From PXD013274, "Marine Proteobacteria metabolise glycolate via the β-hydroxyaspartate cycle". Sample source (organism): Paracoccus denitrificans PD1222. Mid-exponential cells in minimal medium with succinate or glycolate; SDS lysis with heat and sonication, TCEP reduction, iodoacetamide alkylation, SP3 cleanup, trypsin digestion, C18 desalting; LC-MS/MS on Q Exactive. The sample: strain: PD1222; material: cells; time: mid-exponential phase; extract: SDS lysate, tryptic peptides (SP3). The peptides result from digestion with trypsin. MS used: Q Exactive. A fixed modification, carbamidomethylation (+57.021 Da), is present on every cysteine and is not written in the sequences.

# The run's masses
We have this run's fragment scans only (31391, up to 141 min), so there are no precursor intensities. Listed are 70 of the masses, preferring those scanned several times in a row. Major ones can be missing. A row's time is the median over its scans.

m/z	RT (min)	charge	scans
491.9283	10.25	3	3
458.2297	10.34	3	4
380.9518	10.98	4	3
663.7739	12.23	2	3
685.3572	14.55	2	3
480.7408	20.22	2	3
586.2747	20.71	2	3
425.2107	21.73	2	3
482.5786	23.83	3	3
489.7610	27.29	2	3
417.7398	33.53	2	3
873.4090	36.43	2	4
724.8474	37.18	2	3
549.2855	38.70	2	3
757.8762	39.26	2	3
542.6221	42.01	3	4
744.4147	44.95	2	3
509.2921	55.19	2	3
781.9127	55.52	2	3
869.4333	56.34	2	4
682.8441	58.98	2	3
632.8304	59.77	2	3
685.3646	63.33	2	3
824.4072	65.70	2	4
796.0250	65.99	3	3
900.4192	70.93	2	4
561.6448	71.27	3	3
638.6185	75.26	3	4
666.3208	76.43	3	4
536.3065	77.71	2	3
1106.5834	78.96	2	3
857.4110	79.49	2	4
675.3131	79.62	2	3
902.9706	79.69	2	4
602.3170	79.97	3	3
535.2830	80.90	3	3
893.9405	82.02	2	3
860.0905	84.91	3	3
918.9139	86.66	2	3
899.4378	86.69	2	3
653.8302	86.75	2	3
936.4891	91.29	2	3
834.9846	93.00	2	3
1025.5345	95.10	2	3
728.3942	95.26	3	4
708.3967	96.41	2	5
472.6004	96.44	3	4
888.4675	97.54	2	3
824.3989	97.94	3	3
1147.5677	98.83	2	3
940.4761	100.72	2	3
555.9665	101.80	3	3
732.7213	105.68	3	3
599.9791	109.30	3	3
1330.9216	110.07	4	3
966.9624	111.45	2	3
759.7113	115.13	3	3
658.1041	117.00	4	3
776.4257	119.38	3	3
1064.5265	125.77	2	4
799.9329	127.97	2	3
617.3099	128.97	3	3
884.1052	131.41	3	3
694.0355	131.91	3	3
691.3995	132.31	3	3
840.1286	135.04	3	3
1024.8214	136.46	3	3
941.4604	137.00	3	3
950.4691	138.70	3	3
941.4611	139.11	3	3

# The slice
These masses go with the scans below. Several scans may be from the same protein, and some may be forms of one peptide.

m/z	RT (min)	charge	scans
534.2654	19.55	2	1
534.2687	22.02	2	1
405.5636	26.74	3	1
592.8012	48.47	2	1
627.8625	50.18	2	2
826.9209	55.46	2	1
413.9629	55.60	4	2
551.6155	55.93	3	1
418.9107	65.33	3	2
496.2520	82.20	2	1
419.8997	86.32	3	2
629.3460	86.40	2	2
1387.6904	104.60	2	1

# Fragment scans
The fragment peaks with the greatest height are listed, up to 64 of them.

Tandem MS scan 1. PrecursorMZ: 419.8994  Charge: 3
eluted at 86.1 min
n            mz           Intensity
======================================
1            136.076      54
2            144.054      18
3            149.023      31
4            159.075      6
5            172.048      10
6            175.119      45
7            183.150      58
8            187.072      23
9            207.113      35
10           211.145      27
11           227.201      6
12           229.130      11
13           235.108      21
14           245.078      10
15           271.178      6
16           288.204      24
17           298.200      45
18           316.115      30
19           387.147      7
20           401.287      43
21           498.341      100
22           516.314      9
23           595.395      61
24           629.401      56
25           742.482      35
Likeliest peptide: AYADELPPLLR
Match confidence: 0.99
From: Formyl transferase N-terminal domain-containing protein (Pden_0090, A1AY63)
Identified fragments:
imm. Y: 136.076
int AD-CO: 159.075
y1: 175.119
int LP-CO: 183.150
int AD: 187.072
a2: 207.113
int LP: 211.145
b2: 235.108
int DE: 245.078
y2-NH3: 271.178
y2: 288.204
y5++: 298.200
int ADE: 316.115
y3: 401.287
y4: 498.341
y5: 595.395

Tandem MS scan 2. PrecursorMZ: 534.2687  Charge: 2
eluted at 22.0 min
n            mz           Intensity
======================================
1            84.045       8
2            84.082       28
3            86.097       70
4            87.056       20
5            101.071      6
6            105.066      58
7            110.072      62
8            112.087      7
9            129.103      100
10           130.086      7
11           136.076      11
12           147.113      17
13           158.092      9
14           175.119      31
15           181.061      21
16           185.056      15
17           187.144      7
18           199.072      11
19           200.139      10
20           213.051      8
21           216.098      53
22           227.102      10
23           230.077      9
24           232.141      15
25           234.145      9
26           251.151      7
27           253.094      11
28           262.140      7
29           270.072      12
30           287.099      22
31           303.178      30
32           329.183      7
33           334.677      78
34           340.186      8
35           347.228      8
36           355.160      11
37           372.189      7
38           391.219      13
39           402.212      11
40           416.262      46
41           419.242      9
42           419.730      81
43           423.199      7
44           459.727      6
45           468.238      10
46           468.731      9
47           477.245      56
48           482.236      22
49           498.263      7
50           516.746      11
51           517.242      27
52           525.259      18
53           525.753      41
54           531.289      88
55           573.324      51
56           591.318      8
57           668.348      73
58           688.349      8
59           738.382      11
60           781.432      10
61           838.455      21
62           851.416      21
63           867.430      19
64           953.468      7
Likeliest peptide: NDGLHDIAGR
Match confidence: 0.90
From: Formyl transferase N-terminal domain-containing protein (Pden_0090, A1AY63)
Identified fragments:
imm. L/I: 86.097
a1: 87.056
imm. H: 110.072
imm. R-NH3: 112.087
y1-NH3: 158.092
y1: 175.119
b2-NH3: 213.051
b2: 230.077
y2: 232.141
int LH: 251.151
int HD: 253.094
b3-NH3: 270.072
b3: 287.099
y3: 303.178
y6++: 334.677
y7++: 391.219
y4: 416.262
y8++: 419.730
int DGLH: 423.199
y9-H2O++: 468.238
y9-NH3++: 468.731
y9++: 477.245
parent-H2O++: 525.259
parent-NH3++: 525.753
y5: 531.289
y6: 668.348
y7: 781.432
y8: 838.455

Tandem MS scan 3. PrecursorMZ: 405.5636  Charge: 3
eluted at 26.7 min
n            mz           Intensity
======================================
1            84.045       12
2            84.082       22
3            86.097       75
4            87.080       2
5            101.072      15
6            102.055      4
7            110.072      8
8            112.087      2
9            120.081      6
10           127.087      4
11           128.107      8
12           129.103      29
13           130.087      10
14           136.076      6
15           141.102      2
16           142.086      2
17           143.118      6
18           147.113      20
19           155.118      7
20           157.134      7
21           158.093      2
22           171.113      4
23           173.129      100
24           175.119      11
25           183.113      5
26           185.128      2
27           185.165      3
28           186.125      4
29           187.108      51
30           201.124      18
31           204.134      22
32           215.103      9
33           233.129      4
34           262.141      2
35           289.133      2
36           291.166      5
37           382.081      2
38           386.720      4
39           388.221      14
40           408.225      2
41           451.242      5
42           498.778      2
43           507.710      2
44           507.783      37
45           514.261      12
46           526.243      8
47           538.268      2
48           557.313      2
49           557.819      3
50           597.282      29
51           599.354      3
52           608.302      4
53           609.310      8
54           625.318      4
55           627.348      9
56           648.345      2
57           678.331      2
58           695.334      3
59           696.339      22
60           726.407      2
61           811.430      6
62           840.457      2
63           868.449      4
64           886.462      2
Likeliest peptide: TVLERDLPSGK
Match confidence: 0.99
From: Formyl transferase N-terminal domain-containing protein (Pden_0090, A1AY63)
Identified fragments:
imm. E-H2O: 84.045
imm. K-NH3: 84.082
imm. L/I: 86.097
imm. E: 102.055
imm. R-NH3: 112.087
y1-H2O: 129.103
y1-NH3: 130.087
y1: 147.113
a2: 173.129
b2-H2O: 183.113
y2-H2O: 186.125
y2-NH3: 187.108
b2: 201.124
y2: 204.134
y3: 291.166
y7++: 386.720
y4: 388.221
y8++: 451.242
y9-H2O++: 498.778
y9++: 507.783
int LERD: 514.261
y10++: 557.313
b5: 599.354

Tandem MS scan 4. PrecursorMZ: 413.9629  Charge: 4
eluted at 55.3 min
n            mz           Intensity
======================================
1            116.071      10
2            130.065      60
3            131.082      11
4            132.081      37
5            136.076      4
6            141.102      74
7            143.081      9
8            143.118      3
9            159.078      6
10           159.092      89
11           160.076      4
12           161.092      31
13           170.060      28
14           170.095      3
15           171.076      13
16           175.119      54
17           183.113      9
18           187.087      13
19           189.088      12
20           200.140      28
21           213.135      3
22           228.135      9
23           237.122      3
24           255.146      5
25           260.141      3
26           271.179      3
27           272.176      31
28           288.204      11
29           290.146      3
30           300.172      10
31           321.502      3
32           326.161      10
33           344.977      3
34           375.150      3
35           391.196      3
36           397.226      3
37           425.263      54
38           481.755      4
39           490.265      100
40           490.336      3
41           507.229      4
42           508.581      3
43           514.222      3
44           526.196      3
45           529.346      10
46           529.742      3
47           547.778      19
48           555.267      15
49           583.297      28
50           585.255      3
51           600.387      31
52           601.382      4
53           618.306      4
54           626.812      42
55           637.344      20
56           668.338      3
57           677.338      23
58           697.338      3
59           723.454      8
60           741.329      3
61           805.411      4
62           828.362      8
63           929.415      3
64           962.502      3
Likeliest peptide: IWTSADWRPDHLR
Match confidence: 0.99
From: Formyl transferase N-terminal domain-containing protein (Pden_0090, A1AY63)
Identified fragments:
int SA-CO: 131.082
int SA: 159.078
imm. W: 159.092
int TS-CO: 161.092
int TS-H2O: 171.076
y1: 175.119
int TS: 189.088
y3++: 213.135
y2-NH3: 271.179
a2: 272.176
y2: 288.204
b2: 300.172
int TSAD: 375.150
y6++: 397.226
y3: 425.263
y7-NH3++: 481.755
y7++: 490.265
y8++: 547.778
int DWRP: 555.267
y9++: 583.297
y10-NH3++: 618.306
y10++: 626.812
y5: 637.344
y11-H2O++: 668.338
y11++: 677.338
y7-NH3: 962.502

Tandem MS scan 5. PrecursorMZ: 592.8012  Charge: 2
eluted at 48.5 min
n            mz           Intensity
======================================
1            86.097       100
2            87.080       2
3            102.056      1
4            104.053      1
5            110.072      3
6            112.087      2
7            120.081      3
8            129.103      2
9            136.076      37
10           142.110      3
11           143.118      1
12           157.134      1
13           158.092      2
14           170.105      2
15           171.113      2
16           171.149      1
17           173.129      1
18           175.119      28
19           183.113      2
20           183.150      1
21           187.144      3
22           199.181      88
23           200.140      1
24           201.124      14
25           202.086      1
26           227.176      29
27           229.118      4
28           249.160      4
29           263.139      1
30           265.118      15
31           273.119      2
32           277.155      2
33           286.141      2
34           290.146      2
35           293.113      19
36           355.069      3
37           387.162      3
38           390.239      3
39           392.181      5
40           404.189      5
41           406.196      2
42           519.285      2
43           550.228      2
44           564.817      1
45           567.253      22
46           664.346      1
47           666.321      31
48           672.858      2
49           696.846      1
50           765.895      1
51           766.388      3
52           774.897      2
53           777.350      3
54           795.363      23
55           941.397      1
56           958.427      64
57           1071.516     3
Likeliest peptide: LIYEVYNDR
Match confidence: 0.99
From: Formyl transferase N-terminal domain-containing protein (Pden_0090, A1AY63)
Identified fragments:
imm. L/I: 86.097
imm. E: 102.056
imm. R-NH3: 112.087
imm. Y: 136.076
y1-NH3: 158.092
y1: 175.119
a2: 199.181
int EV-CO: 201.124
b2: 227.176
int EV: 229.118
int IY-CO: 249.160
int VY: 263.139
int YE-CO: 265.118
y2-NH3: 273.119
int IY: 277.155
y2: 290.146
int YE: 293.113
y3-NH3: 387.162
b3: 390.239
int YEV: 392.181
y3: 404.189
int IYE: 406.196
b4: 519.285
y4-NH3: 550.228
y4: 567.253
y5: 666.321
y6-H2O: 777.350
y6: 795.363
y7-NH3: 941.397
y7: 958.427
y8: 1071.516

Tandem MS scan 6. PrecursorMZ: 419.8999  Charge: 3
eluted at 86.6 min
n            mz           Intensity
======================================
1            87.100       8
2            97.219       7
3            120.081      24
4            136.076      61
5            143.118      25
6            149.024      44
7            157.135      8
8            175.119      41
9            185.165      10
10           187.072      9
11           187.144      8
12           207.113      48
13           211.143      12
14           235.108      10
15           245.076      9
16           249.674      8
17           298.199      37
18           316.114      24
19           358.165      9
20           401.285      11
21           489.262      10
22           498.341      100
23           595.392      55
The same precursor as scan 1. Recurring here: scan 1's b2, y1, y3, y4, y5 and y5++.
Likeliest peptide: AYADELPPLLR
Match confidence: 0.99
From: Formyl transferase N-terminal domain-containing protein (Pden_0090, A1AY63)
Identified fragments:
imm. Y: 136.076
y1: 175.119
int AD: 187.072
a2: 207.113
int LP: 211.143
b2: 235.108
int DE: 245.076
y4++: 249.674
y5++: 298.199
int ADE: 316.114
y3: 401.285
y4: 498.341
y5: 595.392

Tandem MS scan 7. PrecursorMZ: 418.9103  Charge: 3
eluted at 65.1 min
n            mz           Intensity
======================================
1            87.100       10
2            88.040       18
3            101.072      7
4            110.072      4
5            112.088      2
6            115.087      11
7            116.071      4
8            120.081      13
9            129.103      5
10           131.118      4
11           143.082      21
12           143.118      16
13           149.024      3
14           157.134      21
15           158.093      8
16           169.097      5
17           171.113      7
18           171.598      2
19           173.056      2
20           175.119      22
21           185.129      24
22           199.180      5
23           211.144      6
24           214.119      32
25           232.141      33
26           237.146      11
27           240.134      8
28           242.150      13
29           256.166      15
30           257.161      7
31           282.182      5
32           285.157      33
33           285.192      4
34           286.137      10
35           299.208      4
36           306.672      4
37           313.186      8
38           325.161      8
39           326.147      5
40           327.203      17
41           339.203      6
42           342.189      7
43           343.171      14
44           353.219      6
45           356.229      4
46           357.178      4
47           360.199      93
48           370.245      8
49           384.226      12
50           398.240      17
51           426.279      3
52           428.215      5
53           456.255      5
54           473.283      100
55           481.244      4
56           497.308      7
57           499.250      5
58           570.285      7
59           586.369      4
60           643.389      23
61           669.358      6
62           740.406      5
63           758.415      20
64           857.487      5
Likeliest peptide: IAAAAVDGLIQGR
Match confidence: 0.99
From: Formyl transferase N-terminal domain-containing protein (Pden_0090, A1AY63)
Identified fragments:
imm. D: 88.040
imm. Q: 101.072
imm. R-NH3: 112.088
int AA-CO: 115.087
int AA: 143.082
int AV-CO: 143.118
a2: 157.134
y1-NH3: 158.093
int AV: 171.113
int DG: 173.056
y1: 175.119
b2: 185.129
int AAA: 214.119
y2: 232.141
y4++: 237.146
int IQ: 242.150
b3: 256.166
int AAAA: 285.157
int AVD: 286.137
a4: 299.208
int AAAV: 313.186
b4: 327.203
y3-H2O: 342.189
y3-NH3: 343.171
int AAVD: 357.178
y3: 360.199
a5: 370.245
b5: 398.240
y4-NH3: 456.255
y4: 473.283
b6: 497.308
y5: 586.369
y6: 643.389
b8: 669.358
y7-H2O: 740.406
y7: 758.415
y8: 857.487

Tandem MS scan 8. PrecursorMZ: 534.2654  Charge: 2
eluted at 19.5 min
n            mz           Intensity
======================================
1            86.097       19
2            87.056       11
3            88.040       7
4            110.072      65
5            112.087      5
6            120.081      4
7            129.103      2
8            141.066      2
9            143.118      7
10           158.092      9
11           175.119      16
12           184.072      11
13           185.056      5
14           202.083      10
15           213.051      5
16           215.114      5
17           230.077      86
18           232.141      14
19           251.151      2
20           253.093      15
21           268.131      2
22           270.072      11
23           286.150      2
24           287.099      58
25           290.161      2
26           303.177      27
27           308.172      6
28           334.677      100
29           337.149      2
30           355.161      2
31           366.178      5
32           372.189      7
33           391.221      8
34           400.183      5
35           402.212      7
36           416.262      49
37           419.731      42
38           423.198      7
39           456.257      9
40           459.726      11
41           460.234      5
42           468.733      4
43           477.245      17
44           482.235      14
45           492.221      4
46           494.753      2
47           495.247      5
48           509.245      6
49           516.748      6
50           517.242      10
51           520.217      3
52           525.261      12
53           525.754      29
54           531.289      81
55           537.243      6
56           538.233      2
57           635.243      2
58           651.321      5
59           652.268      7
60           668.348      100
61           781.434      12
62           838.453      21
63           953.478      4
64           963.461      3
The same precursor as scan 2, but 2 min earlier. Recurring here: that scan's y5, y6, y6++, y7, y7++, y8, y8++ and y9++.
Likeliest peptide: NDGLHDIAGR
Match confidence: 0.99
From: Formyl transferase N-terminal domain-containing protein (Pden_0090, A1AY63)
Identified fragments:
imm. L/I: 86.097
a1: 87.056
imm. D: 88.040
imm. H: 110.072
imm. R-NH3: 112.087
y1-NH3: 158.092
y1: 175.119
a2: 202.083
b2-NH3: 213.051
y2-NH3: 215.114
b2: 230.077
y2: 232.141
int LH: 251.151
int HD: 253.093
b3-NH3: 270.072
y3-NH3: 286.150
b3: 287.099
y3: 303.177
int GLH: 308.172
y6++: 334.677
int LHD: 366.178
a4: 372.189
y7++: 391.221
b4: 400.183
y4: 416.262
y8++: 419.731
int DGLH: 423.198
y9-NH3++: 468.733
y9++: 477.245
a5: 509.245
b5-NH3: 520.217
parent-H2O++: 525.261
parent-NH3++: 525.754
y5: 531.289
b5: 537.243
b6-NH3: 635.243
y6-NH3: 651.321
b6: 652.268
y6: 668.348
y7: 781.434
y8: 838.453
y9: 953.478

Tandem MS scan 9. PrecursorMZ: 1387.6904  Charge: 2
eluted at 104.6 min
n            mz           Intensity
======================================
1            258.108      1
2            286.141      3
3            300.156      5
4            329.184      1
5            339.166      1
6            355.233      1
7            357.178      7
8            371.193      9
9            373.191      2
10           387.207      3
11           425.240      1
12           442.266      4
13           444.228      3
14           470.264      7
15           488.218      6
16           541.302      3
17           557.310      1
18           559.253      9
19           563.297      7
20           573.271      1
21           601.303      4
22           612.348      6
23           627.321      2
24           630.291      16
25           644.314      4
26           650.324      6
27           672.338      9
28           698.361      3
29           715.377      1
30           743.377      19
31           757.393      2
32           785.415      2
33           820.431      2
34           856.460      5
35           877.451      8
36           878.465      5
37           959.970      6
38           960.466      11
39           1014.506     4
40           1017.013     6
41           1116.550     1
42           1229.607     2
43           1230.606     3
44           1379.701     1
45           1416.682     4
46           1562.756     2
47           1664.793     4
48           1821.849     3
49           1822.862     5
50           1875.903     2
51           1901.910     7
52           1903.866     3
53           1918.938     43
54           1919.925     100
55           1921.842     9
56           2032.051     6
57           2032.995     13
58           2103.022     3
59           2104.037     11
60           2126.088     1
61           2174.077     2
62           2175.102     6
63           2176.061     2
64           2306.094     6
Likeliest peptide: IADAVMAALPGTTFWNTHGGLSPQYR
Match confidence: 0.99
From: Formyl transferase N-terminal domain-containing protein (Pden_0090, A1AY63)
Identified fragments:
int ADA: 258.108
int DAV: 286.141
b3: 300.156
int ADAV: 357.178
b4: 371.193
int AVMA: 373.191
int MAAL: 387.207
a5: 442.266
b5: 470.264
y4: 563.297
b6: 601.303
y5: 650.324
b7: 672.338
a8: 715.377
b8: 743.377
y7: 820.431
b9: 856.460
y8: 877.451
y17++: 959.970
y17++ isotope: 960.466
y9: 1014.506
y11: 1229.607
y13: 1562.756
y16: 1821.849
y16 isotope: 1822.862
y17-NH3: 1901.910
y17: 1918.938
y19: 2103.022
y20: 2174.077

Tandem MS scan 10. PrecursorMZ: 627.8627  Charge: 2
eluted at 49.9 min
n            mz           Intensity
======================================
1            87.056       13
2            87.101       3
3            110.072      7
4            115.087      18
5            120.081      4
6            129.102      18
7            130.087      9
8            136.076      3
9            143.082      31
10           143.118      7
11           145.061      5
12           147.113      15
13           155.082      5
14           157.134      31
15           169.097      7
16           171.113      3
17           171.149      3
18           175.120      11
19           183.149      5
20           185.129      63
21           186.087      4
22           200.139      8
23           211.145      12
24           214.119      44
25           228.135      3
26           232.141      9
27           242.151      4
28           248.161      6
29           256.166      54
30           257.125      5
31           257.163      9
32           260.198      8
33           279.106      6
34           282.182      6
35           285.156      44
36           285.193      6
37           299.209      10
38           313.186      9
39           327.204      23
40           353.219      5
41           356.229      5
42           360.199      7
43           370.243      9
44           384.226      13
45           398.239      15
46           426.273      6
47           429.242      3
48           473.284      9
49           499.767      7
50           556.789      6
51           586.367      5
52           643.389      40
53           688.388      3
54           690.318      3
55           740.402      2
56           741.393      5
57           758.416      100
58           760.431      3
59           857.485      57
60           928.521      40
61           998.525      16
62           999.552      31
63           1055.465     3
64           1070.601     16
Same neutral mass as scan 7, at another charge, but 15 min earlier. Recurring here: that scan's y1, y2, y3, y4, y5, y6, y7 and y8.
Likeliest peptide: IAAAAVDGLIQGR
Match confidence: 0.99
From: Formyl transferase N-terminal domain-containing protein (Pden_0090, A1AY63)
Identified fragments:
int AA-CO: 115.087
int AA: 143.082
int AV-CO: 143.118
a2: 157.134
int AV: 171.113
y1: 175.120
b2: 185.129
int QG: 186.087
int AAA: 214.119
y2: 232.141
int IQ: 242.151
b3: 256.166
int AAAA: 285.156
a4: 299.209
int AAAV: 313.186
b4: 327.204
y3: 360.199
a5: 370.243
b5: 398.239
y8++: 429.242
y4: 473.284
y5: 586.367
y6: 643.389
y7-H2O: 740.402
y7-NH3: 741.393
y7: 758.416
y8: 857.485
y9: 928.521
y10: 999.552
y11: 1070.601

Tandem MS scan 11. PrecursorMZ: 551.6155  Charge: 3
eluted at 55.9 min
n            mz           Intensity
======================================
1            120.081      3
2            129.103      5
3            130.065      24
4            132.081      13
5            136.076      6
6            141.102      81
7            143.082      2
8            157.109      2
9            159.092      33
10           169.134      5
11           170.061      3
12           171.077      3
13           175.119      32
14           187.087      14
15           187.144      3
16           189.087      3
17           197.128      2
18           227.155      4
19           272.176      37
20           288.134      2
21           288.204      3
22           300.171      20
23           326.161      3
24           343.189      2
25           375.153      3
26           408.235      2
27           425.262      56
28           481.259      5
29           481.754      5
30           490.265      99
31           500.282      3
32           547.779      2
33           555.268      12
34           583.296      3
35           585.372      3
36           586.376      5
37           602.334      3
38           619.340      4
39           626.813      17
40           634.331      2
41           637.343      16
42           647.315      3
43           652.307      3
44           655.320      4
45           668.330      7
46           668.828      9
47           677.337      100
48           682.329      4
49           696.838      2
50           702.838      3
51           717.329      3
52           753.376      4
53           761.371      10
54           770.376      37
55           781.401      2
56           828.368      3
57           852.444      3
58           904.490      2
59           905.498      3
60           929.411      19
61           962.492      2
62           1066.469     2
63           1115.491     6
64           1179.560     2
The same neutral mass as scan 4, at another charge. Shared peaks include scan 4's y2, y3, y5, y7++, y8++, y9++, y10++ and y11++.
Likeliest peptide: IWTSADWRPDHLR
Match confidence: 0.99
From: Formyl transferase N-terminal domain-containing protein (Pden_0090, A1AY63)
Identified fragments:
y1-H2O: 157.109
imm. W: 159.092
int TS-H2O: 171.077
y1: 175.119
int TS: 189.087
a2: 272.176
int WT: 288.134
y2: 288.204
b2: 300.171
int WR: 343.189
int TSAD: 375.153
y3-NH3: 408.235
y3: 425.262
y7-H2O++: 481.259
y7-NH3++: 481.754
y7++: 490.265
y8++: 547.779
int DWRP: 555.268
y9++: 583.296
y10++: 626.813
y5: 637.343
y11-H2O++: 668.330
y11-NH3++: 668.828
y11++: 677.337
y12-H2O++: 761.371
y12++: 770.376
y7-NH3: 962.492

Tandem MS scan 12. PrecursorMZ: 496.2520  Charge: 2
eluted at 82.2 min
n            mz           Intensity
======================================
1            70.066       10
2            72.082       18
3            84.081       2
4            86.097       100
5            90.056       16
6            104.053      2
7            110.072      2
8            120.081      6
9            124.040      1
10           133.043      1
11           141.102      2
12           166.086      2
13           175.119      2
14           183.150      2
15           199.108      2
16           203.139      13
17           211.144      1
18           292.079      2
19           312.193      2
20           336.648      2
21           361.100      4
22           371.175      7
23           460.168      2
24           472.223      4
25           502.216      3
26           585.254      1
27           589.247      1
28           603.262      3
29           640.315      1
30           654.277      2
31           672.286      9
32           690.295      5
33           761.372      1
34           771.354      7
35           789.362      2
Likeliest peptide: TPICMSVLA
Match confidence: 0.99
From: Formyl transferase N-terminal domain-containing protein (Pden_0090, A1AY63)
Identified fragments:
imm. P: 70.066
imm. V: 72.082
imm. L/I: 86.097
y1: 90.056
imm. M: 104.053
imm. C(cam): 133.043
int PI-CO: 183.150
b2: 199.108
y2: 203.139
int PI: 211.144
int CM: 292.079
b3: 312.193
int PIC: 371.175
b4: 472.223
int PICM: 502.216
b5-H2O: 585.254
int PICMS: 589.247
b5: 603.262
b6-H2O: 672.286
b6: 690.295
a7: 761.372
b7-H2O: 771.354
b7: 789.362

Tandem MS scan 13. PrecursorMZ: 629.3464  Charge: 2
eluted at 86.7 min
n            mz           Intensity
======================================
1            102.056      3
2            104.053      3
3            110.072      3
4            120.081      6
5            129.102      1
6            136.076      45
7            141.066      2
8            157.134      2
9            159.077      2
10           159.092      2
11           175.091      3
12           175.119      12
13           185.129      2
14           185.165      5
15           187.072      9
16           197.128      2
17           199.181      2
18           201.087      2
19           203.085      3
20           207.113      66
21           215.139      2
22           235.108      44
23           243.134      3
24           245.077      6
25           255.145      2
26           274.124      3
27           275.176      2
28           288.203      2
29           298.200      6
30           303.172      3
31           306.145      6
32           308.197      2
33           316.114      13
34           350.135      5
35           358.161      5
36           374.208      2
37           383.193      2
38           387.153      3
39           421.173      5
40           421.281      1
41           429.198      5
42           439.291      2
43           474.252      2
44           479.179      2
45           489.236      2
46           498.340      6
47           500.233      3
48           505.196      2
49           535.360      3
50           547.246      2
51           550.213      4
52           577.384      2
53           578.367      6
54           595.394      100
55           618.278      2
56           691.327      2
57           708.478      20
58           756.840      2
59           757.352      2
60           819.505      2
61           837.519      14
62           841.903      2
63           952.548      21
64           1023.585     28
Same neutral mass as scan 6, in a different charge state and at about the same time. The peaks in common include scan 6's b2, y1, y4, y5 and y5++.
Likeliest peptide: AYADELPPLLR
Match confidence: 0.99
From: Formyl transferase N-terminal domain-containing protein (Pden_0090, A1AY63)
Identified fragments:
imm. E: 102.056
imm. Y: 136.076
int AD-CO: 159.077
y1: 175.119
int AD: 187.072
a2: 207.113
int EL-CO: 215.139
b2: 235.108
int EL: 243.134
int DE: 245.077
y2: 288.203
y5++: 298.200
b3: 306.145
int LPP: 308.197
int ADE: 316.114
int YAD: 350.135
int DEL: 358.161
b4: 421.173
int LPPL: 421.281
int ADEL: 429.198
int YADE: 479.179
y4: 498.340
b5: 550.213
y5-NH3: 578.367
y5: 595.394
y6: 708.478
y7-H2O: 819.505
y7: 837.519
y8: 952.548
y9: 1023.585

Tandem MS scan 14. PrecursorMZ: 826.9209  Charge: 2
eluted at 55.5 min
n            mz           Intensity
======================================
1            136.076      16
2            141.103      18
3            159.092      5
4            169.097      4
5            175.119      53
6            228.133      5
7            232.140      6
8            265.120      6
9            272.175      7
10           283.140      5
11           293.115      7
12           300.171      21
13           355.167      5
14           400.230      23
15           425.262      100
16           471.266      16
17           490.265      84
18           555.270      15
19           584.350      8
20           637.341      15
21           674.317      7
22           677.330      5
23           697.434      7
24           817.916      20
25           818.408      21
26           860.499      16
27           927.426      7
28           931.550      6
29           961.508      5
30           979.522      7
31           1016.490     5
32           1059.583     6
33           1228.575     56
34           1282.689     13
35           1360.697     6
The same neutral mass as scan 11, in a different charge state and at about the same time. The peaks in common include scan 11's b2, y1, y3, y5 and y7++.
Likeliest peptide: IWTSADWRPDHLR
Match confidence: 0.90
From: Formyl transferase N-terminal domain-containing protein (Pden_0090, A1AY63)
Identified fragments:
imm. W: 159.092
y1: 175.119
a2: 272.175
b2: 300.171
y3: 425.262
y7++: 490.265
int DWRP: 555.270
y5: 637.341
b6: 674.317
parent-H2O++: 817.916
parent-NH3++: 818.408
y7-H2O: 961.508
y7: 979.522
b8: 1016.490
b10: 1228.575

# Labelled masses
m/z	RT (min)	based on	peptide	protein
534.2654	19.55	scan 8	NDGLHDIAGR	Formyl transferase N-terminal domain-containing protein (A1AY63)
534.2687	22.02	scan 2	NDGLHDIAGR	Formyl transferase N-terminal domain-containing protein (A1AY63)
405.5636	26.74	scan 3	TVLERDLPSGK	Formyl transferase N-terminal domain-containing protein (A1AY63)
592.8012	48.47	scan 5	LIYEVYNDR	Formyl transferase N-terminal domain-containing protein (A1AY63)
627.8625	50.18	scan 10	IAAAAVDGLIQGR	Formyl transferase N-terminal domain-containing protein (A1AY63)
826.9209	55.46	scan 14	IWTSADWRPDHLR	Formyl transferase N-terminal domain-containing protein (A1AY63)
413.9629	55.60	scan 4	IWTSADWRPDHLR	Formyl transferase N-terminal domain-containing protein (A1AY63)
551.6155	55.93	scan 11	IWTSADWRPDHLR	Formyl transferase N-terminal domain-containing protein (A1AY63)
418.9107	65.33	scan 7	IAAAAVDGLIQGR	Formyl transferase N-terminal domain-containing protein (A1AY63)
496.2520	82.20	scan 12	TPICMSVLA	Formyl transferase N-terminal domain-containing protein (A1AY63)
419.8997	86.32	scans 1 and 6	AYADELPPLLR	Formyl transferase N-terminal domain-containing protein (A1AY63)
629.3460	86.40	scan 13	AYADELPPLLR	Formyl transferase N-terminal domain-containing protein (A1AY63)
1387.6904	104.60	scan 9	IADAVMAALPGTTFWNTHGGLSPQYR	Formyl transferase N-terminal domain-containing protein (A1AY63)

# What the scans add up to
- Scans 1, 2, 3, 4, 5, 6, 7, 8, 9, 10, 11, 12, 13 and 14: 8 peptides of Formyl transferase N-terminal domain-containing protein (Pden_0090, A1AY63). These scans cover residues 112-137, 181-190, 194-215 and 223-266 of its 266 residues.